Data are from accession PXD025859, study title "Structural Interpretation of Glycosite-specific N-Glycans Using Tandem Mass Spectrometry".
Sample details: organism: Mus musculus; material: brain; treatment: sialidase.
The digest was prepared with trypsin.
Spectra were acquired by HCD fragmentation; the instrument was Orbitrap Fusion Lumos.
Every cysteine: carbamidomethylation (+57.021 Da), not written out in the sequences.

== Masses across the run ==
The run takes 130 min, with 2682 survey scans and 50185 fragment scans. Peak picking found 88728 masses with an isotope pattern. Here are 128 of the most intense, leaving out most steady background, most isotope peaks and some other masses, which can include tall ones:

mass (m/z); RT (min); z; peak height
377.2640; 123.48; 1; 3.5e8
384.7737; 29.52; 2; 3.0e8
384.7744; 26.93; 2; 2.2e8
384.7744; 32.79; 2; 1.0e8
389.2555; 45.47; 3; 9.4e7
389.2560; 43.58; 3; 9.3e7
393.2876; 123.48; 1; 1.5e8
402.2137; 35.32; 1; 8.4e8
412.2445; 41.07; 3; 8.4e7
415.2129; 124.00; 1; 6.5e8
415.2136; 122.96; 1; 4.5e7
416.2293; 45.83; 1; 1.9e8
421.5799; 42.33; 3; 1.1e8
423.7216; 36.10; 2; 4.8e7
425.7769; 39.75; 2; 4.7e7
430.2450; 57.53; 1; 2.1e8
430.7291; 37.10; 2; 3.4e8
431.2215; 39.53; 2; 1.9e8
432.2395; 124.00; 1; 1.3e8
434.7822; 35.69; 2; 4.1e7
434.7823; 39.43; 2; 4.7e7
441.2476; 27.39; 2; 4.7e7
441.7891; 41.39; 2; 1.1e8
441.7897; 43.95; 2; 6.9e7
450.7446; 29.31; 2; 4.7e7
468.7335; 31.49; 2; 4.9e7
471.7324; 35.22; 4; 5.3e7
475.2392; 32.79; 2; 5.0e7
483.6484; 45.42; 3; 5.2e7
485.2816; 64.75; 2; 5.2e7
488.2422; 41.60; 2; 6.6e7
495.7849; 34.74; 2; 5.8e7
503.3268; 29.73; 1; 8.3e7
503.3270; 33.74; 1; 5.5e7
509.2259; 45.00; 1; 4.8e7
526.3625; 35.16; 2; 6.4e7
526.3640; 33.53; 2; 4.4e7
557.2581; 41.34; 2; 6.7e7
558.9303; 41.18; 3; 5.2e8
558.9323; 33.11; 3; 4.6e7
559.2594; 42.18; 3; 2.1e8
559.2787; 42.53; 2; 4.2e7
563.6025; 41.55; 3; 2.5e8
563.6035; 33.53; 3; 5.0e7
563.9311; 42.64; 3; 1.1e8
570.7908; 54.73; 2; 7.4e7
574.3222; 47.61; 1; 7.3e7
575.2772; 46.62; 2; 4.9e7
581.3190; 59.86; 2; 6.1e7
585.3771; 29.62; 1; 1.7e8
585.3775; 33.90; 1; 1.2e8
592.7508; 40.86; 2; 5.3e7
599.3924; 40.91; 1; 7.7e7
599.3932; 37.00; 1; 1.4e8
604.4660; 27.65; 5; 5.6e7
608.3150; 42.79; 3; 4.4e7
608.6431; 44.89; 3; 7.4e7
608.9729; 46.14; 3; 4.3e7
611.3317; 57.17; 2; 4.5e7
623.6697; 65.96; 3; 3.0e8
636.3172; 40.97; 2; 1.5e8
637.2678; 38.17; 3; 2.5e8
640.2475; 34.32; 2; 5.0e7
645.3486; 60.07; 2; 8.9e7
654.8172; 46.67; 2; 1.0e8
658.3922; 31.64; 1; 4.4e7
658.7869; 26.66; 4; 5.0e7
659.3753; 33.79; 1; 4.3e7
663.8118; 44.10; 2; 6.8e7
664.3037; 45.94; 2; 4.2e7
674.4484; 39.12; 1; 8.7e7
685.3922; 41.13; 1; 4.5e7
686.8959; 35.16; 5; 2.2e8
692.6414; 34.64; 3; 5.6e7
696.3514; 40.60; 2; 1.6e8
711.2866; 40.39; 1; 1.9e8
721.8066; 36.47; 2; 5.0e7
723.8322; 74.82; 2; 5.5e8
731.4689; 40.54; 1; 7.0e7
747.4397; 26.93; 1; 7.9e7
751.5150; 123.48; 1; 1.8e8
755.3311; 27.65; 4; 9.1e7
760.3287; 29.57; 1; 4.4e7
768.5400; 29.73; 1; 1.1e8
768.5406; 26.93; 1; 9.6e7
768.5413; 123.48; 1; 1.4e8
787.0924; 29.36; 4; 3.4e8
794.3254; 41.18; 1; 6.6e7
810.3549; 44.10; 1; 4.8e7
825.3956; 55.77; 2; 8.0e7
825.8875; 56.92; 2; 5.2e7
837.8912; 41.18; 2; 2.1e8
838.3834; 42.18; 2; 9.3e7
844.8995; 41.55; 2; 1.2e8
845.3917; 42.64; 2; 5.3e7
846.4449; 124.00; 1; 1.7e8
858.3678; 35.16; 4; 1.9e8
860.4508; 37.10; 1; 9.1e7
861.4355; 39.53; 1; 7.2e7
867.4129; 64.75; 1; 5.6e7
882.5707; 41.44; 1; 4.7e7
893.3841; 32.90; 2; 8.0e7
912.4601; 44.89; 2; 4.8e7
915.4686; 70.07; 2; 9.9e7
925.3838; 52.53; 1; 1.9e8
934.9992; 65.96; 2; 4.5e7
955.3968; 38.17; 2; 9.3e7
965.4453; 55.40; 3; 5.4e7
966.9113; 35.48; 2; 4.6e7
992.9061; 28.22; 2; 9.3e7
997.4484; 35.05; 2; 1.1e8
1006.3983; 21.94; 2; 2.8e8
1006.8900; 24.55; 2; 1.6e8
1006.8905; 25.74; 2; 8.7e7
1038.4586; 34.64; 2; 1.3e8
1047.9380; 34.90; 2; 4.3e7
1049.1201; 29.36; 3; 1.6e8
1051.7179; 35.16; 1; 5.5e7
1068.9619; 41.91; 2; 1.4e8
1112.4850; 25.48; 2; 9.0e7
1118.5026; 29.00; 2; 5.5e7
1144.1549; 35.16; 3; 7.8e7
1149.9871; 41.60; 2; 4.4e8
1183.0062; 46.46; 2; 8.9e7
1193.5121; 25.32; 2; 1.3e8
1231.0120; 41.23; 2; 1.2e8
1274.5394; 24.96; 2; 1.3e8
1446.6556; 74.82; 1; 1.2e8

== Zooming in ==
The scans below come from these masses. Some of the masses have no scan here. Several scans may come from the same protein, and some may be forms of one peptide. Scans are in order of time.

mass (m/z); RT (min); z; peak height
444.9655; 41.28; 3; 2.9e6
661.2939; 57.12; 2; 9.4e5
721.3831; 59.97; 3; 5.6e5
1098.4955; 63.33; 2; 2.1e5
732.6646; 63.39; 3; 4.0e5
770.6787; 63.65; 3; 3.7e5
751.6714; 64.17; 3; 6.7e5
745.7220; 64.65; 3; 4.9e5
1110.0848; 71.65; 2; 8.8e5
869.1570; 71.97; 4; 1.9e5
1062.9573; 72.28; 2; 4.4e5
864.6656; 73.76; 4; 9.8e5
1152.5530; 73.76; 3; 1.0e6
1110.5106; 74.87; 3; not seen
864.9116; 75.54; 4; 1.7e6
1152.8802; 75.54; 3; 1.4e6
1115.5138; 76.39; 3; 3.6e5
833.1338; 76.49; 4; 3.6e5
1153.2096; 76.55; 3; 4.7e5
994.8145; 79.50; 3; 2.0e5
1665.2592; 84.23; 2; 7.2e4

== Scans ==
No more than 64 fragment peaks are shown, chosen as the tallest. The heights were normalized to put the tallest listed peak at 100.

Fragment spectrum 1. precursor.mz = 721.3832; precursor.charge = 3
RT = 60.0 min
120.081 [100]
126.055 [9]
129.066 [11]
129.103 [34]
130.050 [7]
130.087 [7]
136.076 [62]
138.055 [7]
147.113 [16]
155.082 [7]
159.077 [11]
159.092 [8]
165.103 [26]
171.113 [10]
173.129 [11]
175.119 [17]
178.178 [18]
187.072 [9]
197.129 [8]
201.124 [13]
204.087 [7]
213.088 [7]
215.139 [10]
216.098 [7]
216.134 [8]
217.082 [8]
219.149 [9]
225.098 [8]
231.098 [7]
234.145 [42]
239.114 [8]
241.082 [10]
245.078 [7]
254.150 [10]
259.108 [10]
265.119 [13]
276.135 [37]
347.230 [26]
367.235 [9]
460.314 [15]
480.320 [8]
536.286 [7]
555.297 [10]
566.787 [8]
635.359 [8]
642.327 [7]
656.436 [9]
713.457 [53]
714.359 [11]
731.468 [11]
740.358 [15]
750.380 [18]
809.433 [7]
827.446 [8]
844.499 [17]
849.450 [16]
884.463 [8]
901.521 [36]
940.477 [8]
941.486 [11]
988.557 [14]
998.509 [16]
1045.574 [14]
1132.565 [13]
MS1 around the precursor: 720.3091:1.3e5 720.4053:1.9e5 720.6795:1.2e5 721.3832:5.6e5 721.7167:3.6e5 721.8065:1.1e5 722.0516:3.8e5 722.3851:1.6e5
Top candidate: FQLTHSLGGGTGSGMGTLLISK
P(correct): 50%
Other possibilities: FQLTHSLGGGTGSGMGTLLLSK (prob. 50%)
Protein: Tubulin beta-2A chain (Tubb2a, Q7TMM9) (or a close relative)
Peak assignments, assuming the first:
120.081 [100] = Imm-F
126.055 [9] = none
129.066 [11] = none
129.103 [34] = y_1-H2O
130.050 [7] = none
130.087 [7] = y_1-NH3
136.076 [62] = none
138.055 [7] = none
147.113 [16] = y_1
155.082 [7] = none
159.077 [11] = internal GT
159.092 [8] = none
165.103 [26] = none
171.113 [10] = internal LG
173.129 [11] = internal SL-CO
175.119 [17] = none
178.178 [18] = none
187.072 [9] = none
197.129 [8] = internal LT-H2O
201.124 [13] = internal SL
204.087 [7] = none
213.088 [7] = none
215.139 [10] = internal LT
216.098 [7] = internal GGT
216.134 [8] = y_2-H2O
217.082 [8] = none
219.149 [9] = none
225.098 [8] = internal HS
231.098 [7] = none
234.145 [42] = y_2
239.114 [8] = internal TH
241.082 [10] = none
245.078 [7] = none
254.150 [10] = none
259.108 [10] = b_2-NH3
265.119 [13] = none
276.135 [37] = b_2
347.230 [26] = y_3
367.235 [9] = none
460.314 [15] = y_4
480.320 [8] = none
536.286 [7] = none
555.297 [10] = none
566.787 [8] = none
635.359 [8] = none
642.327 [7] = none
656.436 [9] = y_6-H2O
713.457 [53] = y_7-H2O
714.359 [11] = b_6
731.468 [11] = y_7
740.358 [15] = none
750.380 [18] = none
809.433 [7] = b_7-H2O
827.446 [8] = b_7
844.499 [17] = y_8-H2O
849.450 [16] = none
884.463 [8] = b_8
901.521 [36] = y_9-H2O
940.477 [8] = none
941.486 [11] = b_9
988.557 [14] = y_10-H2O
998.509 [16] = b_10
1045.574 [14] = y_11-H2O
1132.565 [13] = none

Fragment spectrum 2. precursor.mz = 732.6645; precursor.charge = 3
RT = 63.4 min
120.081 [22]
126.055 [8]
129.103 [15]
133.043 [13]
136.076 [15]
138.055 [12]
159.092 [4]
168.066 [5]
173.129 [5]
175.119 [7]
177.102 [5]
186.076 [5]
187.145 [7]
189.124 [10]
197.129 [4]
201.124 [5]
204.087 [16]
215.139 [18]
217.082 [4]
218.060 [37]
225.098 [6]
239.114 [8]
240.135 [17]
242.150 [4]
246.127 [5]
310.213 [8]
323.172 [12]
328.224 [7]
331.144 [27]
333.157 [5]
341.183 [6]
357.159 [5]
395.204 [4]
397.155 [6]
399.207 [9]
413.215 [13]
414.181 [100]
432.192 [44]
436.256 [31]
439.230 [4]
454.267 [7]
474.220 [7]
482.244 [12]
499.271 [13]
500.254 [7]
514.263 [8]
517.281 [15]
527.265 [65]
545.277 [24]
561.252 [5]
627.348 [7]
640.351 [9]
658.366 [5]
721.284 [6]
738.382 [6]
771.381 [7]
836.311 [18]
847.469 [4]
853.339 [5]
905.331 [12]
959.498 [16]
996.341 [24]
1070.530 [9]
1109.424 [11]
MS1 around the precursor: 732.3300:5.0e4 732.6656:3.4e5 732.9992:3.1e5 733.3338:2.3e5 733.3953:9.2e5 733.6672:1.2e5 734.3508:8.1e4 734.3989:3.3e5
Top candidate: KESESCDCLQGFQLTHSLG
P(correct): 99%
Protein: Tubulin beta-2A chain (Tubb2a, Q7TMM9) (or a close relative)
Peak assignments:
120.081 [22] = Imm-F
126.055 [8] = none
129.103 [15] = none
133.043 [13] = Imm-C(cam)
136.076 [15] = none
138.055 [12] = none
159.092 [4] = none
168.066 [5] = none
173.129 [5] = none
175.119 [7] = none
177.102 [5] = none
186.076 [5] = none
187.145 [7] = none
189.124 [10] = y_2
197.129 [4] = none
201.124 [5] = none
204.087 [16] = none
215.139 [18] = none
217.082 [4] = none
218.060 [37] = none
225.098 [6] = none
239.114 [8] = none
240.135 [17] = b_2-H2O
242.150 [4] = none
246.127 [5] = none
310.213 [8] = none
323.172 [12] = none
328.224 [7] = none
331.144 [27] = none
333.157 [5] = internal QGF
341.183 [6] = none
357.159 [5] = none
395.204 [4] = y_4-H2O
397.155 [6] = none
399.207 [9] = none
413.215 [13] = y_4
414.181 [100] = none
432.192 [44] = none
436.256 [31] = none
439.230 [4] = internal LTHS
454.267 [7] = none
474.220 [7] = b_4
482.244 [12] = none
499.271 [13] = none
500.254 [7] = none
514.263 [8] = y_5
517.281 [15] = none
527.265 [65] = none
545.277 [24] = none
561.252 [5] = b_5
627.348 [7] = y_6
640.351 [9] = none
658.366 [5] = none
721.284 [6] = b_6
738.382 [6] = y_7-NH3
771.381 [7] = none
836.311 [18] = b_7
847.469 [4] = none
853.339 [5] = none
905.331 [12] = none
959.498 [16] = y_9
996.341 [24] = b_8
1070.530 [9] = y_10-NH3
1109.424 [11] = b_9

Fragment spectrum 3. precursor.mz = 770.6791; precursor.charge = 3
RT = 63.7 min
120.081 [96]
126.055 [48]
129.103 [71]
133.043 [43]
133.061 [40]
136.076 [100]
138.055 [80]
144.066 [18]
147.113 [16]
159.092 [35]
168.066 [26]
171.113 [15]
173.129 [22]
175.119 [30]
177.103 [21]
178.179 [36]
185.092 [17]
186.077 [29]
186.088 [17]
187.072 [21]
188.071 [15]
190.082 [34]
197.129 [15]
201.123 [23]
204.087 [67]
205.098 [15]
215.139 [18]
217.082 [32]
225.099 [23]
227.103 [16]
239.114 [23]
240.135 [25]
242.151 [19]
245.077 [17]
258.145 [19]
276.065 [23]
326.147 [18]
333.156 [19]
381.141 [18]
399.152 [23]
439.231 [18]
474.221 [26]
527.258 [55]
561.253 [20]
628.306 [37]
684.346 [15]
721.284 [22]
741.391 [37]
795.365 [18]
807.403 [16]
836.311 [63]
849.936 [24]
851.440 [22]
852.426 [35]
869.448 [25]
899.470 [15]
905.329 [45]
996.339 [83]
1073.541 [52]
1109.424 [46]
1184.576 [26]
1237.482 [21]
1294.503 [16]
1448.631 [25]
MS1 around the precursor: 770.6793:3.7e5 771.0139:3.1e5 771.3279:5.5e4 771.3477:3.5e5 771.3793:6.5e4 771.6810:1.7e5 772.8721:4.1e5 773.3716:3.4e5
Relative to scan 2, the neutral mass is about 114.04 Da heavier. Shared peaks include that scan's b_4, b_5, b_6, b_7, b_8 and b_9. Moved by the same mass: scan 2's y_4 to 527.258 (y_6 here), y_5 to 628.306 (y_7 here), y_6 to 741.391 (y_8 here), y_9 to 1073.541 (y_11 here).
Top candidate: KESESCDCLQGFQLTHSLGGG
P(correct): 99%
Protein: Tubulin beta-2A chain (Tubb2a, Q7TMM9) (or a close relative)
Peak assignments:
120.081 [96] = Imm-F
126.055 [48] = none
129.103 [71] = none
133.043 [43] = Imm-C(cam)
133.061 [40] = y_2
136.076 [100] = none
138.055 [80] = none
144.066 [18] = none
147.113 [16] = none
159.092 [35] = none
168.066 [26] = none
171.113 [15] = internal LG
173.129 [22] = internal SL-CO
175.119 [30] = none
177.103 [21] = internal GF-CO
178.179 [36] = none
185.092 [17] = none
186.077 [29] = none
186.088 [17] = internal QG
187.072 [21] = none
188.071 [15] = none
190.082 [34] = y_3
197.129 [15] = internal LT-H2O
201.123 [23] = internal SL
204.087 [67] = none
205.098 [15] = internal GF
215.139 [18] = internal LT
217.082 [32] = internal ES
225.099 [23] = internal HS
227.103 [16] = none
239.114 [23] = internal TH
240.135 [25] = b_2-H2O
242.151 [19] = internal LQ
245.077 [17] = none
258.145 [19] = b_2
276.065 [23] = internal CD
326.147 [18] = internal THS
333.156 [19] = internal QGF
381.141 [18] = none
399.152 [23] = none
439.231 [18] = internal LTHS
474.221 [26] = b_4
527.258 [55] = y_6
561.253 [20] = b_5
628.306 [37] = y_7
684.346 [15] = none
721.284 [22] = b_6
741.391 [37] = y_8
795.365 [18] = none
807.403 [16] = none
836.311 [63] = b_7
849.936 [24] = none
851.440 [22] = y_9-H2O
852.426 [35] = y_9-NH3
869.448 [25] = y_9
899.470 [15] = none
905.329 [45] = none
996.339 [83] = b_8
1073.541 [52] = y_11
1109.424 [46] = b_9
1184.576 [26] = y_12-NH3
1237.482 [21] = b_10
1294.503 [16] = b_11
1448.631 [25] = none

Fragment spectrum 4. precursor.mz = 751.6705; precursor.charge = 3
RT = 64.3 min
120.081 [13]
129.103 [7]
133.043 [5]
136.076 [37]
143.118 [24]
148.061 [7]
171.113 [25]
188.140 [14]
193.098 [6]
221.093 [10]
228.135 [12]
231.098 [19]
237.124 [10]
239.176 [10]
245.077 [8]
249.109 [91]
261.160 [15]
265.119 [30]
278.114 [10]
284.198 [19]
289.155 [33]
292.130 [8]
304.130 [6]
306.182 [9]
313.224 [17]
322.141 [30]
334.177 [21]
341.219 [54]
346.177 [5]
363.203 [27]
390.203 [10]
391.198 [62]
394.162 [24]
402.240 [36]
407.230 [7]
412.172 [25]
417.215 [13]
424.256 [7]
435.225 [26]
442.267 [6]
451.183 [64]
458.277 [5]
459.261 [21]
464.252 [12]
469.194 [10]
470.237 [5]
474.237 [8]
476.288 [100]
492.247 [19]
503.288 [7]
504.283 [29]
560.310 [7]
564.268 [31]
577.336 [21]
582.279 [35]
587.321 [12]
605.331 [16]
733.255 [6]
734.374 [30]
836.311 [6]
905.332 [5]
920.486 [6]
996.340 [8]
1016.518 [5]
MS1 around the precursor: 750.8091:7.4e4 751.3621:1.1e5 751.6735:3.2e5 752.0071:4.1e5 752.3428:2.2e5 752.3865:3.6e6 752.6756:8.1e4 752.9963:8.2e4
Against scan 2, the neutral mass is about 57.02 Da heavier. The peaks in common include scan 2's b_7 and b_8. Shifted by that mass: that scan's y_4 to 470.237 (y_5 here), y_9 to 1016.518 (y_10 here).
Top candidate: KESESCDCLQGFQLTHSLGG
P(correct): 60%
Other possibilities: something else (prob. 40%)
Protein: Tubulin beta-2A chain (Tubb2a, Q7TMM9) (or a close relative), if the peptide is right
Peak assignments:
120.081 [13] = Imm-F
129.103 [7] = none
133.043 [5] = Imm-C(cam)
136.076 [37] = none
143.118 [24] = none
148.061 [7] = none
171.113 [25] = none
188.140 [14] = none
193.098 [6] = none
221.093 [10] = none
228.135 [12] = y_3-H2O
231.098 [19] = none
237.124 [10] = none
239.176 [10] = none
245.077 [8] = none
249.109 [91] = none
261.160 [15] = none
265.119 [30] = none
278.114 [10] = none
284.198 [19] = none
289.155 [33] = none
292.130 [8] = none
304.130 [6] = none
306.182 [9] = none
313.224 [17] = none
322.141 [30] = none
334.177 [21] = none
341.219 [54] = none
346.177 [5] = none
363.203 [27] = none
390.203 [10] = none
391.198 [62] = none
394.162 [24] = none
402.240 [36] = none
407.230 [7] = none
412.172 [25] = none
417.215 [13] = none
424.256 [7] = none
435.225 [26] = none
442.267 [6] = none
451.183 [64] = none
458.277 [5] = none
459.261 [21] = none
464.252 [12] = none
469.194 [10] = none
470.237 [5] = y_5
474.237 [8] = none
476.288 [100] = none
492.247 [19] = none
503.288 [7] = none
504.283 [29] = none
560.310 [7] = none
564.268 [31] = y_11-NH3(2+)
577.336 [21] = none
582.279 [35] = none
587.321 [12] = none
605.331 [16] = none
733.255 [6] = none
734.374 [30] = none
836.311 [6] = b_7
905.332 [5] = none
920.486 [6] = none
996.340 [8] = b_8
1016.518 [5] = y_10

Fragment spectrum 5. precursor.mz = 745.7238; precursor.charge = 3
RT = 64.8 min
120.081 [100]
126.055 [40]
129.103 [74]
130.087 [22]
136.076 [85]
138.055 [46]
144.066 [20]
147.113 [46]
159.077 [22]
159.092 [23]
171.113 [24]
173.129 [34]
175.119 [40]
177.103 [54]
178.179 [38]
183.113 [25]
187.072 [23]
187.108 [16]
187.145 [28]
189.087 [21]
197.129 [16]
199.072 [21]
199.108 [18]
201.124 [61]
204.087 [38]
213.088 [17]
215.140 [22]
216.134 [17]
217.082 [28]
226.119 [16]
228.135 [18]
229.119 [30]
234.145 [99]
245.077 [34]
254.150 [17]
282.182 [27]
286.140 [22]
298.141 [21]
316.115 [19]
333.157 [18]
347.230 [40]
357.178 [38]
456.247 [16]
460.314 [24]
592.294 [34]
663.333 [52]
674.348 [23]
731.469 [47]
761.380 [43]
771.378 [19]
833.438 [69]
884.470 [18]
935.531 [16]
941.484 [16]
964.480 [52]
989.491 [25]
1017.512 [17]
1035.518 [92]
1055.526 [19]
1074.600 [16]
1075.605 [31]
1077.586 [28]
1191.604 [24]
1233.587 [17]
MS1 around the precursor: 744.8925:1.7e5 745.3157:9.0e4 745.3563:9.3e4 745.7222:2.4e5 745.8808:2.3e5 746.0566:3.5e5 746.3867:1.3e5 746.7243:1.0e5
Top candidate: GFQLTHSLGGGTGSGM(+15.99)GTLLISK
P(correct): 50%
Other possibilities: GFQLTHSLGGGTGSGM(+15.99)GTLLLSK (prob. 50%)
Protein: Tubulin beta-2A chain (Tubb2a, Q7TMM9) (or a close relative)
Peak assignments, assuming the first:
120.081 [100] = Imm-F
126.055 [40] = none
129.103 [74] = y_1-H2O
130.087 [22] = y_1-NH3
136.076 [85] = none
138.055 [46] = none
144.066 [20] = none
147.113 [46] = y_1
159.077 [22] = none
159.092 [23] = none
171.113 [24] = none
173.129 [34] = none
175.119 [40] = none
177.103 [54] = a_2
178.179 [38] = none
183.113 [25] = none
187.072 [23] = none
187.108 [16] = none
187.145 [28] = none
189.087 [21] = none
197.129 [16] = none
199.072 [21] = none
199.108 [18] = none
201.124 [61] = none
204.087 [38] = none
213.088 [17] = none
215.140 [22] = none
216.134 [17] = y_2-H2O
217.082 [28] = none
226.119 [16] = none
228.135 [18] = internal LGG
229.119 [30] = none
234.145 [99] = y_2
245.077 [34] = none
254.150 [17] = none
282.182 [27] = none
286.140 [22] = none
298.141 [21] = none
316.115 [19] = none
333.157 [18] = b_3
347.230 [40] = y_3
357.178 [38] = none
456.247 [16] = none
460.314 [24] = y_4
592.294 [34] = none
663.333 [52] = none
674.348 [23] = none
731.469 [47] = y_7
761.380 [43] = none
771.378 [19] = b_7
833.438 [69] = none
884.470 [18] = b_8
935.531 [16] = y_9
941.484 [16] = b_9
964.480 [52] = none
989.491 [25] = none
1017.512 [17] = none
1035.518 [92] = none
1055.526 [19] = b_11
1074.600 [16] = none
1075.605 [31] = none
1077.586 [28] = none
1191.604 [24] = none
1233.587 [17] = none

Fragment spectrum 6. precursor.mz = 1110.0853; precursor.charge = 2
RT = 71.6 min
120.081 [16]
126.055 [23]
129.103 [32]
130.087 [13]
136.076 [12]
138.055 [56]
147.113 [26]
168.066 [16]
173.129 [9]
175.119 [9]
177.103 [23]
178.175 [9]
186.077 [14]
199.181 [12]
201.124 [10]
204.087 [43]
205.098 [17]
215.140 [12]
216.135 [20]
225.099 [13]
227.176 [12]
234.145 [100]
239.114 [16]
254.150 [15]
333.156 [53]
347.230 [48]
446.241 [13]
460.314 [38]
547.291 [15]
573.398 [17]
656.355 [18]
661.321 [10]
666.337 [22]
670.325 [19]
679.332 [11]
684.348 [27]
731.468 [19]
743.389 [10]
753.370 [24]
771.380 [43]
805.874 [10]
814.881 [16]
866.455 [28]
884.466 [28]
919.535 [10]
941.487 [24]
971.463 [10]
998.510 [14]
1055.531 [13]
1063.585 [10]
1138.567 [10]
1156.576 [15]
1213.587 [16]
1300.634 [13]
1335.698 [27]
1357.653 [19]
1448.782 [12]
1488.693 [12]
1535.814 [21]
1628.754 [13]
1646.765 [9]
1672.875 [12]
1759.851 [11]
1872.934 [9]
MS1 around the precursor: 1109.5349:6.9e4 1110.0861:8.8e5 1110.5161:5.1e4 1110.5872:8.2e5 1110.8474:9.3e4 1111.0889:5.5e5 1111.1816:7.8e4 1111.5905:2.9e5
Top candidate: GFQLTHSLGGGTGSGMGTLLISK
P(correct): 50%
Other possibilities: GFQLTHSLGGGTGSGMGTLLLSK (prob. 50%)
Protein: Tubulin beta-2A chain (Tubb2a, Q7TMM9) (or a close relative)
Peak assignments, assuming the first:
120.081 [16] = Imm-F
126.055 [23] = none
129.103 [32] = y_1-H2O
130.087 [13] = y_1-NH3
136.076 [12] = none
138.055 [56] = none
147.113 [26] = y_1
168.066 [16] = none
173.129 [9] = internal SL-CO
175.119 [9] = none
177.103 [23] = a_2
178.175 [9] = none
186.077 [14] = none
199.181 [12] = internal LL-CO
201.124 [10] = internal SL
204.087 [43] = none
205.098 [17] = b_2
215.140 [12] = internal LT
216.135 [20] = y_2-H2O
225.099 [13] = internal HS
227.176 [12] = internal LL
234.145 [100] = y_2
239.114 [16] = internal TH
254.150 [15] = none
333.156 [53] = b_3
347.230 [48] = y_3
446.241 [13] = b_4
460.314 [38] = y_4
547.291 [15] = b_5
573.398 [17] = y_5
656.355 [18] = a_6
661.321 [10] = none
666.337 [22] = b_6-H2O
670.325 [19] = b_15-H2O(2+)
679.332 [11] = b_15(2+)
684.348 [27] = b_6
731.468 [19] = y_7
743.389 [10] = a_7
753.370 [24] = b_7-H2O
771.380 [43] = b_7
805.874 [10] = none
814.881 [16] = b_18-H2O(2+)
866.455 [28] = b_8-H2O
884.466 [28] = b_8
919.535 [10] = y_9
941.487 [24] = b_9
971.463 [10] = none
998.510 [14] = b_10
1055.531 [13] = b_11
1063.585 [10] = y_11
1138.567 [10] = b_12-H2O
1156.576 [15] = b_12
1213.587 [16] = none
1300.634 [13] = b_14
1335.698 [27] = y_15
1357.653 [19] = b_15
1448.782 [12] = y_16
1488.693 [12] = b_16
1535.814 [21] = y_17
1628.754 [13] = b_18-H2O
1646.765 [9] = b_18
1672.875 [12] = y_18
1759.851 [11] = b_19
1872.934 [9] = b_20

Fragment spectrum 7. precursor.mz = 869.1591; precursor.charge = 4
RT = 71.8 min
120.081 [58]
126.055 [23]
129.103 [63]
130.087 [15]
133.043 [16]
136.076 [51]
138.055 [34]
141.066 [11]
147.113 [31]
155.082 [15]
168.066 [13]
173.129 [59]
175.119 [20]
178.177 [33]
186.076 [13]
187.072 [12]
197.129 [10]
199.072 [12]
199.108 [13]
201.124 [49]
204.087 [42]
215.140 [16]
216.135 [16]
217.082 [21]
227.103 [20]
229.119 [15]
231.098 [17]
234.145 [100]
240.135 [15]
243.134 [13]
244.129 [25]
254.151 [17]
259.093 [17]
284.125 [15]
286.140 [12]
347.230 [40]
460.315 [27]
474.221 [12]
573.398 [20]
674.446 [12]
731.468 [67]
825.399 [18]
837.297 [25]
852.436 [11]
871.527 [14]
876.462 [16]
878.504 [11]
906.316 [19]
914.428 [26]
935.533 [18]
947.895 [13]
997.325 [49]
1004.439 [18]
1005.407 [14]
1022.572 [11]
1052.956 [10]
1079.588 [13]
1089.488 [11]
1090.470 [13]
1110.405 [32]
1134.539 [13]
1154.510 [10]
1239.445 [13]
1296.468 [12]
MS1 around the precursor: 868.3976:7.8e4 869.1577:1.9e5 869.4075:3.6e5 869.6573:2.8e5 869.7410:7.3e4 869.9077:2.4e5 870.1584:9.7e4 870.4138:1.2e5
Top candidate: unassigned

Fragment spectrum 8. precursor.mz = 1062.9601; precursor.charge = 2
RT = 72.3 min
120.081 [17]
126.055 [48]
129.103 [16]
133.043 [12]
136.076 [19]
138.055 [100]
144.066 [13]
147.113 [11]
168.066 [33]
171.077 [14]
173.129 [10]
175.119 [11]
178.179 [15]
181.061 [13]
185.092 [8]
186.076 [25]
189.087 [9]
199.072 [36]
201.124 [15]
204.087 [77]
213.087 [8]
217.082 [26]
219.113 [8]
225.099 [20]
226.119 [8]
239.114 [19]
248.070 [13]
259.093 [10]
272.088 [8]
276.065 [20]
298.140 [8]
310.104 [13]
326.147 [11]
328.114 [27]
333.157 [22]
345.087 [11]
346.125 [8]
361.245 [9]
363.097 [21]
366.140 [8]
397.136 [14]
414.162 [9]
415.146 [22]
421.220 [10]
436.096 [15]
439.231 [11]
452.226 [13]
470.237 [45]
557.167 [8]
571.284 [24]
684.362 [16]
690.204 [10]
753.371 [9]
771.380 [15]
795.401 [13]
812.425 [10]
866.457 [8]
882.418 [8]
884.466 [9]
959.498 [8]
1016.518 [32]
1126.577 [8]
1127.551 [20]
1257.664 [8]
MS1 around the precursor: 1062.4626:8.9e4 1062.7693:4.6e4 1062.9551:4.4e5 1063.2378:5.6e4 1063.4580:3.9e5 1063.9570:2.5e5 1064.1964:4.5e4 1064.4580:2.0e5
Top candidate: ESESCDCLQGFQLTHSLGG
P(correct): 99%
Protein: Tubulin beta-2A chain (Tubb2a, Q7TMM9) (or a close relative)
Peak assignments:
120.081 [17] = Imm-F
126.055 [48] = none
129.103 [16] = none
133.043 [12] = Imm-C(cam)
136.076 [19] = none
138.055 [100] = none
144.066 [13] = none
147.113 [11] = none
168.066 [33] = none
171.077 [14] = none
173.129 [10] = none
175.119 [11] = none
178.179 [15] = none
181.061 [13] = none
185.092 [8] = none
186.076 [25] = none
189.087 [9] = a_2
199.072 [36] = b_2-H2O
201.124 [15] = none
204.087 [77] = none
213.087 [8] = none
217.082 [26] = b_2
219.113 [8] = none
225.099 [20] = none
226.119 [8] = none
239.114 [19] = none
248.070 [13] = none
259.093 [10] = none
272.088 [8] = none
276.065 [20] = none
298.140 [8] = none
310.104 [13] = none
326.147 [11] = internal THS
328.114 [27] = b_3-H2O
333.157 [22] = internal QGF
345.087 [11] = internal SCD-H2O
346.125 [8] = b_3
361.245 [9] = none
363.097 [21] = internal SCD
366.140 [8] = none
397.136 [14] = none
414.162 [9] = none
415.146 [22] = b_4-H2O
421.220 [10] = none
436.096 [15] = internal CDC
439.231 [11] = internal LTHS
452.226 [13] = y_5-H2O
470.237 [45] = y_5
557.167 [8] = none
571.284 [24] = y_6
684.362 [16] = y_7
690.204 [10] = b_6-H2O
753.371 [9] = none
771.380 [15] = none
795.401 [13] = y_8-NH3
812.425 [10] = y_8
866.457 [8] = none
882.418 [8] = none
884.466 [9] = none
959.498 [8] = y_9
1016.518 [32] = y_10
1126.577 [8] = none
1127.551 [20] = y_11-NH3
1257.664 [8] = y_12

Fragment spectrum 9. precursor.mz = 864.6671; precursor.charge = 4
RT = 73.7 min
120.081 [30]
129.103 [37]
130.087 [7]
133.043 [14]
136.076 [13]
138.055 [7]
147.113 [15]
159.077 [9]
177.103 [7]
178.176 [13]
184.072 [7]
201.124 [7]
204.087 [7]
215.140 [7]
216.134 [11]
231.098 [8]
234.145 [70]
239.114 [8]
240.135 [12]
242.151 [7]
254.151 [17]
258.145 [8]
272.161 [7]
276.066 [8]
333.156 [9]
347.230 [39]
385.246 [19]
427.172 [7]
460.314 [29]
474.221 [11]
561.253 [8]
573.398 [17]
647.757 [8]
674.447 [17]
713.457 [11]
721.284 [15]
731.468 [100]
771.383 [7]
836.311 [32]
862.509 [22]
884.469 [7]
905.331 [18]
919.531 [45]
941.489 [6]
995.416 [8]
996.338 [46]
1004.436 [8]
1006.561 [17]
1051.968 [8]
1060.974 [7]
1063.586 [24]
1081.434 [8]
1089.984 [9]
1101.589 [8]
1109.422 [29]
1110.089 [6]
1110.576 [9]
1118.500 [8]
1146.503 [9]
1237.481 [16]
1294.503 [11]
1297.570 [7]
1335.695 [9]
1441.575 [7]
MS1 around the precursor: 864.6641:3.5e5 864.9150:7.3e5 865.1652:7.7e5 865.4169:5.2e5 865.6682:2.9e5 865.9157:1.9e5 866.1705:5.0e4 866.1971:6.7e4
Relative to scan 3, the neutral mass is about 1145.62 Da heavier. Shared peaks include that scan's b_4, b_5, b_6, b_7, b_8, b_9, b_10 and b_11. Moved by the same mass: that scan's y_3 to 1335.695 (y_15 here).
Top candidate: KESESCDCLQGFQLTHSLGGGTGSGMGTLLISK
P(correct): 99%
Protein: Tubulin beta-2A chain (Tubb2a, Q7TMM9) (or a close relative)
Peak assignments:
120.081 [30] = Imm-F
129.103 [37] = y_1-H2O
130.087 [7] = y_1-NH3
133.043 [14] = Imm-C(cam)
136.076 [13] = none
138.055 [7] = none
147.113 [15] = y_1
159.077 [9] = internal GT
177.103 [7] = none
178.176 [13] = none
184.072 [7] = none
201.124 [7] = internal SL
204.087 [7] = none
215.140 [7] = internal LT
216.134 [11] = y_2-H2O
231.098 [8] = none
234.145 [70] = y_2
239.114 [8] = internal TH
240.135 [12] = b_2-H2O
242.151 [7] = internal LQ
254.151 [17] = internal GTL-H2O
258.145 [8] = b_2
272.161 [7] = internal GTL
276.066 [8] = internal CD
333.156 [9] = internal QGF
347.230 [39] = y_3
385.246 [19] = internal GTLL
427.172 [7] = none
460.314 [29] = y_4
474.221 [11] = b_4
561.253 [8] = b_5
573.398 [17] = y_5
647.757 [8] = b_11(2+)
674.447 [17] = y_6
713.457 [11] = y_7-H2O
721.284 [15] = b_6
731.468 [100] = y_7
771.383 [7] = none
836.311 [32] = b_7
862.509 [22] = y_8
884.469 [7] = none
905.331 [18] = none
919.531 [45] = y_9
941.489 [6] = none
995.416 [8] = none
996.338 [46] = b_8
1004.436 [8] = b_17(2+)
1006.561 [17] = y_10
1051.968 [8] = b_18-H2O(2+)
1060.974 [7] = b_18(2+)
1063.586 [24] = y_11
1081.434 [8] = a_9
1089.984 [9] = none
1101.589 [8] = none
1109.422 [29] = b_9
1110.089 [6] = y_23(2+)
1110.576 [9] = none
1118.500 [8] = none
1146.503 [9] = b_21(2+)
1237.481 [16] = b_10
1294.503 [11] = b_11
1297.570 [7] = b_25(2+)
1335.695 [9] = y_15
1441.575 [7] = b_12

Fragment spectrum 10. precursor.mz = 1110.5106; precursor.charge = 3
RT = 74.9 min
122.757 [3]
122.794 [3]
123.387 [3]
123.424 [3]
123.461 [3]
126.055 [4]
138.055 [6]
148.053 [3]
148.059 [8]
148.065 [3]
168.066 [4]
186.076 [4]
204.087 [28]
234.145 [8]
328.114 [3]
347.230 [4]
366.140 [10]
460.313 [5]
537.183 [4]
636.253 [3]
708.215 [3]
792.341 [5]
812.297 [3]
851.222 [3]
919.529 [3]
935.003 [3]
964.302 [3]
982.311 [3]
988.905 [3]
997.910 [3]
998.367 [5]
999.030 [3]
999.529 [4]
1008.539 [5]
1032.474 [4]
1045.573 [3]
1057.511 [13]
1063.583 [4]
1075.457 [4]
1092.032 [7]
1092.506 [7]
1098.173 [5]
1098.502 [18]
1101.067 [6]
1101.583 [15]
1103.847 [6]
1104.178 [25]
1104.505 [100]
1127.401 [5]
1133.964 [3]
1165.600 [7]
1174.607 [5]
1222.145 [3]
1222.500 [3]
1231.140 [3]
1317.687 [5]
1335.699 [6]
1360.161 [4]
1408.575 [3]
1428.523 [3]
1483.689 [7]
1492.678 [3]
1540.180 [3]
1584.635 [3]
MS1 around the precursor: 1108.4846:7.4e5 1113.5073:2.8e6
Top candidate: none found

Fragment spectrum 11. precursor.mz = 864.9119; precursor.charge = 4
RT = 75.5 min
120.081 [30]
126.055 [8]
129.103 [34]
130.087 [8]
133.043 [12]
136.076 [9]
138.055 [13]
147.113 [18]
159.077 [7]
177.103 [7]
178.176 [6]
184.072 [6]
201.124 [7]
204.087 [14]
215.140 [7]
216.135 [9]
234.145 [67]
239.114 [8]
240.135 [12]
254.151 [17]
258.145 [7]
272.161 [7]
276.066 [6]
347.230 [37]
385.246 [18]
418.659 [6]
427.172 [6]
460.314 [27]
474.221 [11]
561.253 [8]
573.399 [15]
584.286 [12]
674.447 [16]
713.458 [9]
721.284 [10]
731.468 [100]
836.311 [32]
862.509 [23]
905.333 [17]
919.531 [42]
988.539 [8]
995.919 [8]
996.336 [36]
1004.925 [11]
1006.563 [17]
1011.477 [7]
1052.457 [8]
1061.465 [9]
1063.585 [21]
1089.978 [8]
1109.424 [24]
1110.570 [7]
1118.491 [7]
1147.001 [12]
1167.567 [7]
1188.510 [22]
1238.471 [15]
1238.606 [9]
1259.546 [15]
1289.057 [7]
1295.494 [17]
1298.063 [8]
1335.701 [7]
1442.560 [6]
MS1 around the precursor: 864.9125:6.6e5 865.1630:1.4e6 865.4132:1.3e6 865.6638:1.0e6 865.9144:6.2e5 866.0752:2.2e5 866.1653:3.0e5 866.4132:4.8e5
Relative to scan 9, this peptide measures about 0.98 Da heavier. The peaks in common include scan 9's y_5, y_6, y_7, y_8, y_9, y_10, y_11 and y_15. Moved by the same mass, divided by the ion's charge: that scan's b_10 to 1238.471, b_11 to 1295.494, b_12 to 1442.560, b_17(2+) to 1004.925, b_18(2+) to 1061.465.
Top candidate: KESESCDCLQ(+0.98)GFQLTHSLGGGTGSGMGTLLISK
P(correct): 95%
Protein: Tubulin beta-2A chain (Tubb2a, Q7TMM9) (or a close relative)
Peak assignments:
120.081 [30] = Imm-F
126.055 [8] = none
129.103 [34] = y_1-H2O
130.087 [8] = y_1-NH3
133.043 [12] = Imm-C(cam)
136.076 [9] = none
138.055 [13] = none
147.113 [18] = y_1
159.077 [7] = internal GT
177.103 [7] = none
178.176 [6] = none
184.072 [6] = none
201.124 [7] = internal SL
204.087 [14] = none
215.140 [7] = internal LT
216.135 [9] = y_2-H2O
234.145 [67] = y_2
239.114 [8] = internal TH
240.135 [12] = b_2-H2O
254.151 [17] = internal GTL-H2O
258.145 [7] = b_2
272.161 [7] = internal GTL
276.066 [6] = internal CD
347.230 [37] = y_3
385.246 [18] = internal GTLL
418.659 [6] = b_7(2+)
427.172 [6] = none
460.314 [27] = y_4
474.221 [11] = b_4
561.253 [8] = b_5
573.399 [15] = y_5
584.286 [12] = none
674.447 [16] = y_6
713.458 [9] = y_7-H2O
721.284 [10] = b_6
731.468 [100] = y_7
836.311 [32] = b_7
862.509 [23] = y_8
905.333 [17] = none
919.531 [42] = y_9
988.539 [8] = none
995.919 [8] = b_17-H2O(2+)
996.336 [36] = b_8
1004.925 [11] = b_17(2+)
1006.563 [17] = y_10
1011.477 [7] = none
1052.457 [8] = b_18-H2O(2+)
1061.465 [9] = b_18(2+)
1063.585 [21] = y_11
1089.978 [8] = b_19(2+)
1109.424 [24] = b_9
1110.570 [7] = none
1118.491 [7] = b_20(2+)
1147.001 [12] = b_21(2+)
1167.567 [7] = none
1188.510 [22] = b_22-H2O(2+)
1238.471 [15] = b_10
1238.606 [9] = none
1259.546 [15] = none
1289.057 [7] = b_25-H2O(2+)
1295.494 [17] = b_11
1298.063 [8] = b_25(2+)
1335.701 [7] = y_15
1442.560 [6] = b_12

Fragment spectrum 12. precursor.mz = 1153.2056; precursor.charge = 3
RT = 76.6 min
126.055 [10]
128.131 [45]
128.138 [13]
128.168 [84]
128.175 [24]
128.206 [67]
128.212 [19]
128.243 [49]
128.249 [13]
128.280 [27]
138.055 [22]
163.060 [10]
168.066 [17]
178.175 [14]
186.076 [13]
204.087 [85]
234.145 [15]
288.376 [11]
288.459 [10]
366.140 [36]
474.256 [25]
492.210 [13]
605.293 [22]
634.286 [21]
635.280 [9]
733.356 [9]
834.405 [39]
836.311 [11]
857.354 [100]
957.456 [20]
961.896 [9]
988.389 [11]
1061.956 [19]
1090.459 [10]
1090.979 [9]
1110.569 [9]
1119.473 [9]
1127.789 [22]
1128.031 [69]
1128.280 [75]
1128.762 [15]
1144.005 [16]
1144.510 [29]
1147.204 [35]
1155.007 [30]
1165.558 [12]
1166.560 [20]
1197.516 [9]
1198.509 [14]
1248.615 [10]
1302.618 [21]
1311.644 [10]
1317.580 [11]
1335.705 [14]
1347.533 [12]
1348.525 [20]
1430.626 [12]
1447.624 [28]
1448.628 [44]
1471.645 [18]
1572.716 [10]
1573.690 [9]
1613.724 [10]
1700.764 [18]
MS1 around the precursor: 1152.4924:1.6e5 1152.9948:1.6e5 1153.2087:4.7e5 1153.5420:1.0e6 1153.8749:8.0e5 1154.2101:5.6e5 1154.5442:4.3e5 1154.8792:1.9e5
Top candidate: KESESCDCLQ(+0.98)GFQ(+0.98)LTHSLGGGTGSGMGTLLISK
P(correct): 50%
Other possibilities: something else (prob. 50%)
Protein: Tubulin beta-2A chain (Tubb2a, Q7TMM9) (or a close relative), if the peptide is right
Peak assignments:
126.055 [10] = none
128.131 [45] = none
128.138 [13] = none
128.168 [84] = none
128.175 [24] = none
128.206 [67] = none
128.212 [19] = none
128.243 [49] = none
128.249 [13] = none
128.280 [27] = none
138.055 [22] = none
163.060 [10] = none
168.066 [17] = none
178.175 [14] = none
186.076 [13] = none
204.087 [85] = none
234.145 [15] = y_2
288.376 [11] = none
288.459 [10] = none
366.140 [36] = none
474.256 [25] = none
492.210 [13] = none
605.293 [22] = none
634.286 [21] = none
635.280 [9] = none
733.356 [9] = none
834.405 [39] = none
836.311 [11] = b_7
857.354 [100] = none
957.456 [20] = none
961.896 [9] = b_16(2+)
988.389 [11] = none
1061.956 [19] = b_18(2+)
1090.459 [10] = b_19(2+)
1090.979 [9] = none
1110.569 [9] = y_23(2+)
1119.473 [9] = none
1127.789 [22] = none
1128.031 [69] = none
1128.280 [75] = none
1128.762 [15] = none
1144.005 [16] = none
1144.510 [29] = none
1147.204 [35] = p-H2O(3+)
1155.007 [30] = none
1165.558 [12] = none
1166.560 [20] = y_24-NH3(2+)
1197.516 [9] = none
1198.509 [14] = none
1248.615 [10] = none
1302.618 [21] = y_26-H2O(2+)
1311.644 [10] = y_26(2+)
1317.580 [11] = none
1335.705 [14] = y_15
1347.533 [12] = none
1348.525 [20] = none
1430.626 [12] = none
1447.624 [28] = none
1448.628 [44] = none
1471.645 [18] = none
1572.716 [10] = none
1573.690 [9] = none
1613.724 [10] = none
1700.764 [18] = none

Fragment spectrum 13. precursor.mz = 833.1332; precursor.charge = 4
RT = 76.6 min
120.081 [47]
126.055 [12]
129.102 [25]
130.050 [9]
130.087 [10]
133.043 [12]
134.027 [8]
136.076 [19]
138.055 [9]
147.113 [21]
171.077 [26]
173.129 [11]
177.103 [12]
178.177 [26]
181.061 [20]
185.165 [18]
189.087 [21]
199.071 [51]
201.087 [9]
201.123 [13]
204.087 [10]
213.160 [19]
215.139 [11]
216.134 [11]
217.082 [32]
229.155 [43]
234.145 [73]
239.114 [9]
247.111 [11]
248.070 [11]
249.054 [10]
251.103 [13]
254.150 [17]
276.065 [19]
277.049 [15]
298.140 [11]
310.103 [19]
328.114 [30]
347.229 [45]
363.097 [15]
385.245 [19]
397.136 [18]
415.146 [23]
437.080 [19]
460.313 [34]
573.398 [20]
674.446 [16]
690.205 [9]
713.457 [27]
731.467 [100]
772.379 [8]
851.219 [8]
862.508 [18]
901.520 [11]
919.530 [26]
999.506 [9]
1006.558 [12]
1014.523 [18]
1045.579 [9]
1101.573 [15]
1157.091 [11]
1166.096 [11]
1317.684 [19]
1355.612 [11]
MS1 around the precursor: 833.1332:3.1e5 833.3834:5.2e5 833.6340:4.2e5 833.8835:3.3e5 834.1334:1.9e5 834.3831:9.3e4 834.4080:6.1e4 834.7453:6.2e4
Top candidate: ESESCDCLQ(+0.98)GFQ(+0.98)LTHSLGGGTGSGMGTLLISK
P(correct): 45%
Other possibilities: ESESCDCLQ(+0.98)GFQLTHSLGGGTGSGMGTLLISK via the M+1 peak (prob. 20%); ESESCDCLQGFQ(+0.98)LTHSLGGGTGSGMGTLLISK via the M+1 peak (prob. 15%); something else (prob. 20%)
Protein: Tubulin beta-2A chain (Tubb2a, Q7TMM9) (or a close relative), if the peptide is right
Peak assignments, assuming the first:
120.081 [47] = Imm-F
126.055 [12] = none
129.102 [25] = y_1-H2O
130.050 [9] = none
130.087 [10] = y_1-NH3
133.043 [12] = Imm-C(cam)
134.027 [8] = none
136.076 [19] = none
138.055 [9] = none
147.113 [21] = y_1
171.077 [26] = none
173.129 [11] = internal SL-CO
177.103 [12] = none
178.177 [26] = none
181.061 [20] = none
185.165 [18] = none
189.087 [21] = a_2
199.071 [51] = b_2-H2O
201.087 [9] = none
201.123 [13] = internal SL
204.087 [10] = none
213.160 [19] = none
215.139 [11] = internal LT
216.134 [11] = y_2-H2O
217.082 [32] = b_2
229.155 [43] = none
234.145 [73] = y_2
239.114 [9] = internal TH
247.111 [11] = none
248.070 [11] = internal SC
249.054 [10] = none
251.103 [13] = none
254.150 [17] = none
276.065 [19] = internal CD
277.049 [15] = none
298.140 [11] = none
310.103 [19] = none
328.114 [30] = b_3-H2O
347.229 [45] = y_3
363.097 [15] = internal SCD
385.245 [19] = internal GTLL
397.136 [18] = none
415.146 [23] = b_4-H2O
437.080 [19] = none
460.313 [34] = y_4
573.398 [20] = y_5
674.446 [16] = y_6
690.205 [9] = b_6-H2O
713.457 [27] = y_7-H2O
731.467 [100] = y_7
772.379 [8] = none
851.219 [8] = none
862.508 [18] = y_8
901.520 [11] = y_9-H2O
919.530 [26] = y_9
999.506 [9] = none
1006.558 [12] = y_10
1014.523 [18] = none
1045.579 [9] = y_11-H2O
1101.573 [15] = y_23-H2O(2+)
1157.091 [11] = none
1166.096 [11] = y_24-H2O(2+)
1317.684 [19] = y_15-H2O
1355.612 [11] = none

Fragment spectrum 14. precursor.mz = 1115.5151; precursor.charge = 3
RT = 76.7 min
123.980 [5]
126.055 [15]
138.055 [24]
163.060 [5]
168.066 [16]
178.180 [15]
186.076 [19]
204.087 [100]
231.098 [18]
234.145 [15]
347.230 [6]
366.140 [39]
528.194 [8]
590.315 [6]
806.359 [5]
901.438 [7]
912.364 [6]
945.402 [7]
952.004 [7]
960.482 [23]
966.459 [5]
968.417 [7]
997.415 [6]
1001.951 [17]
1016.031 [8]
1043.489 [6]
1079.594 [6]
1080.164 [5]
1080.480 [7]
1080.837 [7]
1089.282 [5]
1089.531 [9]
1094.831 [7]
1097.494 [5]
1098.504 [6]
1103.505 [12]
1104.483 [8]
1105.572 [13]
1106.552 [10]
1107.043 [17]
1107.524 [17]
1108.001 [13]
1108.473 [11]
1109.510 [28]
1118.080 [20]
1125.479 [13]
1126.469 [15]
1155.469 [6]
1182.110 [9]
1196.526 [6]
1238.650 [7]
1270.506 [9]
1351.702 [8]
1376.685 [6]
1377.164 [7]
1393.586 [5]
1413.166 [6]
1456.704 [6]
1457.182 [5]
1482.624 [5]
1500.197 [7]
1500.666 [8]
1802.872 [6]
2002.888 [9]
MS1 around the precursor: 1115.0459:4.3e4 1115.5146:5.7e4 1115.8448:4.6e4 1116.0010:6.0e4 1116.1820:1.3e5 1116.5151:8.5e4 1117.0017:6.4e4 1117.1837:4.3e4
Top candidate: ESESCDCLQGFQLTHSLGGGTGSGM(+15.99)GTLLISK via the M+1 peak
P(correct): 45%
Other possibilities: ESESCDCLQ(+0.98)GFQLTHSLGGGTGSGM(+15.99)GTLLISK (prob. 15%); something else (prob. 40%)
Protein: Tubulin beta-2A chain (Tubb2a, Q7TMM9) (or a close relative), if the peptide is right
Peak assignments, assuming the first:
123.980 [5] = none
126.055 [15] = none
138.055 [24] = none
163.060 [5] = none
168.066 [16] = none
178.180 [15] = none
186.076 [19] = none
204.087 [100] = none
231.098 [18] = none
234.145 [15] = y_2
347.230 [6] = y_3
366.140 [39] = none
528.194 [8] = none
590.315 [6] = none
806.359 [5] = none
901.438 [7] = none
912.364 [6] = none
945.402 [7] = none
952.004 [7] = y_20(2+)
960.482 [23] = none
966.459 [5] = none
968.417 [7] = none
997.415 [6] = none
1001.951 [17] = none
1016.031 [8] = y_21(2+)
1043.489 [6] = none
1079.594 [6] = none
1080.164 [5] = none
1080.480 [7] = none
1080.837 [7] = none
1089.282 [5] = none
1089.531 [9] = none
1094.831 [7] = none
1097.494 [5] = none
1098.504 [6] = none
1103.505 [12] = none
1104.483 [8] = none
1105.572 [13] = none
1106.552 [10] = none
1107.043 [17] = none
1107.524 [17] = none
1108.001 [13] = none
1108.473 [11] = none
1109.510 [28] = p-NH3(3+)
1118.080 [20] = y_23(2+)
1125.479 [13] = none
1126.469 [15] = none
1155.469 [6] = none
1182.110 [9] = y_24(2+)
1196.526 [6] = none
1238.650 [7] = y_25(2+)
1270.506 [9] = none
1351.702 [8] = y_15
1376.685 [6] = none
1377.164 [7] = none
1393.586 [5] = none
1413.166 [6] = none
1456.704 [6] = none
1457.182 [5] = none
1482.624 [5] = none
1500.197 [7] = none
1500.666 [8] = none
1802.872 [6] = none
2002.888 [9] = none

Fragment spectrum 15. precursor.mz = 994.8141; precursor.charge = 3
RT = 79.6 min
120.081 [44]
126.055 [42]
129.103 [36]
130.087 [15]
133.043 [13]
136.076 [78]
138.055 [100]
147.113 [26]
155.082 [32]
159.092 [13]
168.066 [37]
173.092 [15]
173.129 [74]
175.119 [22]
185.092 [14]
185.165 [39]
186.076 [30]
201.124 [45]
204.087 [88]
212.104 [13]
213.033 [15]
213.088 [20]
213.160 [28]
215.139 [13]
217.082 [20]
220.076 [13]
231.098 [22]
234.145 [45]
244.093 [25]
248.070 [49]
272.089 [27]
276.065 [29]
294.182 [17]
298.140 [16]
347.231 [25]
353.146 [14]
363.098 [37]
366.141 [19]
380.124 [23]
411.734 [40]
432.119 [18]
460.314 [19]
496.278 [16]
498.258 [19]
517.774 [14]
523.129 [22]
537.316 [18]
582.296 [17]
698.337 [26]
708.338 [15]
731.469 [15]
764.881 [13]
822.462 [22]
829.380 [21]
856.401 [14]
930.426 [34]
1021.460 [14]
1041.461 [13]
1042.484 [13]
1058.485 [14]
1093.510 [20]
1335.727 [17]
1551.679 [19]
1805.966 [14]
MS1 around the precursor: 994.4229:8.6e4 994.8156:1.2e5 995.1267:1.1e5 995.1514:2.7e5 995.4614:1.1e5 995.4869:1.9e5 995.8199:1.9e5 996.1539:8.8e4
Top candidate: SCDCLQGFQLTHSLGGGTGSGMGTLLISK
P(correct): 45%
Other possibilities: SCDCLQGFQLTHSLGGGTGSGMGTLLLSK (prob. 45%)
Protein: Tubulin beta-2A chain (Tubb2a, Q7TMM9) (or a close relative)
Peak assignments, assuming the first:
120.081 [44] = Imm-F
126.055 [42] = none
129.103 [36] = y_1-H2O
130.087 [15] = y_1-NH3
133.043 [13] = Imm-C(cam)
136.076 [78] = none
138.055 [100] = none
147.113 [26] = y_1
155.082 [32] = none
159.092 [13] = none
168.066 [37] = none
173.092 [15] = none
173.129 [74] = none
175.119 [22] = none
185.092 [14] = none
185.165 [39] = none
186.076 [30] = none
201.124 [45] = none
204.087 [88] = none
212.104 [13] = none
213.033 [15] = none
213.088 [20] = none
213.160 [28] = none
215.139 [13] = none
217.082 [20] = none
220.076 [13] = a_2
231.098 [22] = none
234.145 [45] = y_2
244.093 [25] = none
248.070 [49] = b_2
272.089 [27] = none
276.065 [29] = none
294.182 [17] = none
298.140 [16] = none
347.231 [25] = y_3
353.146 [14] = none
363.098 [37] = b_3
366.141 [19] = none
380.124 [23] = none
411.734 [40] = none
432.119 [18] = none
460.314 [19] = y_4
496.278 [16] = none
498.258 [19] = none
517.774 [14] = none
523.129 [22] = b_4
537.316 [18] = none
582.296 [17] = none
698.337 [26] = none
708.338 [15] = none
731.469 [15] = y_7
764.881 [13] = none
822.462 [22] = none
829.380 [21] = none
856.401 [14] = none
930.426 [34] = none
1021.460 [14] = none
1041.461 [13] = none
1042.484 [13] = none
1058.485 [14] = none
1093.510 [20] = none
1335.727 [17] = none
1551.679 [19] = none
1805.966 [14] = none

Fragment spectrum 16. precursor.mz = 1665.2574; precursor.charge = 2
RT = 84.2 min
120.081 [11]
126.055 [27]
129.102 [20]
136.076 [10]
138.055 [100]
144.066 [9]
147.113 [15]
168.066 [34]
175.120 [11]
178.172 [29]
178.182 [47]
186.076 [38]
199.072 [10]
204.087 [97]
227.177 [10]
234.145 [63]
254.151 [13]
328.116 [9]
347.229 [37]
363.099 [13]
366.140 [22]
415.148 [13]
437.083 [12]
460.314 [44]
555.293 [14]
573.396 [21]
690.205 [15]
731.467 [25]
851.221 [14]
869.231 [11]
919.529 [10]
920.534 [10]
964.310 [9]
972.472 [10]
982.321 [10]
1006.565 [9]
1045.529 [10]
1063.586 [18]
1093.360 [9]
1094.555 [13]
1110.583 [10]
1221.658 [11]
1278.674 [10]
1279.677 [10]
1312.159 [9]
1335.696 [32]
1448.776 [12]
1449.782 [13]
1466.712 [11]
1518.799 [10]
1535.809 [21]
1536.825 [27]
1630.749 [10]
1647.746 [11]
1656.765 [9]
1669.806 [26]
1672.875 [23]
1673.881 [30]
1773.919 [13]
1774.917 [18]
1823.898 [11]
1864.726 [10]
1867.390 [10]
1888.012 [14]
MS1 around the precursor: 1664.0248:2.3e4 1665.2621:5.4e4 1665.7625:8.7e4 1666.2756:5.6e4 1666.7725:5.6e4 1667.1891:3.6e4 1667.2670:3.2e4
Top candidate: none found

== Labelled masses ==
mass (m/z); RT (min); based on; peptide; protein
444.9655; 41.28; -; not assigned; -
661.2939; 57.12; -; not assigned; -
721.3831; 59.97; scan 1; FQLTHSLGGGTGSGMGTLLISK (I or L uncertain); Tubb2a (or a close relative)
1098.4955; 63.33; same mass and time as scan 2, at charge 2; KESESCDCLQGFQLTHSLG; Tubb2a (or a close relative)
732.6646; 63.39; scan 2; KESESCDCLQGFQLTHSLG; Tubb2a (or a close relative)
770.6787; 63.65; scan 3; KESESCDCLQGFQLTHSLGGG; Tubb2a (or a close relative)
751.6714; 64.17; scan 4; KESESCDCLQGFQLTHSLGG (uncertain); Tubb2a (or a close relative), if the peptide is right
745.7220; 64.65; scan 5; GFQLTHSLGGGTGSGM(+15.99)GTLLISK (I or L uncertain); Tubb2a (or a close relative)
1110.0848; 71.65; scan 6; GFQLTHSLGGGTGSGMGTLLISK (I or L uncertain); Tubb2a (or a close relative)
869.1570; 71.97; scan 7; not assigned; -
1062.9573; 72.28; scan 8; ESESCDCLQGFQLTHSLGG; Tubb2a (or a close relative)
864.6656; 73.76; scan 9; KESESCDCLQGFQLTHSLGGGTGSGMGTLLISK; Tubb2a (or a close relative)
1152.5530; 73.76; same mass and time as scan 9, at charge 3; KESESCDCLQGFQLTHSLGGGTGSGMGTLLISK; Tubb2a (or a close relative)
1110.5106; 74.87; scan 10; not assigned; -
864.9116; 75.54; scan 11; KESESCDCLQ(+0.98)GFQLTHSLGGGTGSGMGTLLISK; Tubb2a (or a close relative)
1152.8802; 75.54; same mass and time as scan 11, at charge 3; KESESCDCLQ(+0.98)GFQLTHSLGGGTGSGMGTLLISK; Tubb2a (or a close relative)
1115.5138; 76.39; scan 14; ESESCDCLQGFQLTHSLGGGTGSGM(+15.99)GTLLISK via the M+1 peak (only a guess); Tubb2a (or a close relative), if the peptide is right
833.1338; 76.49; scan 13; ESESCDCLQ(+0.98)GFQ(+0.98)LTHSLGGGTGSGMGTLLISK (only a guess); Tubb2a (or a close relative), if the peptide is right
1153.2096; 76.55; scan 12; KESESCDCLQ(+0.98)GFQ(+0.98)LTHSLGGGTGSGMGTLLISK (only a guess); Tubb2a (or a close relative), if the peptide is right
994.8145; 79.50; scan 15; SCDCLQGFQLTHSLGGGTGSGMGTLLISK (I or L uncertain); Tubb2a (or a close relative)
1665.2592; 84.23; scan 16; not assigned; -

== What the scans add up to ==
- Scans 1, 2, 3, 5, 6, 8, 9, 11 and 15: 7 peptides of Tubulin beta-2A chain (Tubb2a, Q7TMM9). These scans cover residues 122-154 of its 445 residues. Each could also come from a close relative. Scans 4, 12, 13 and 14 may belong here too.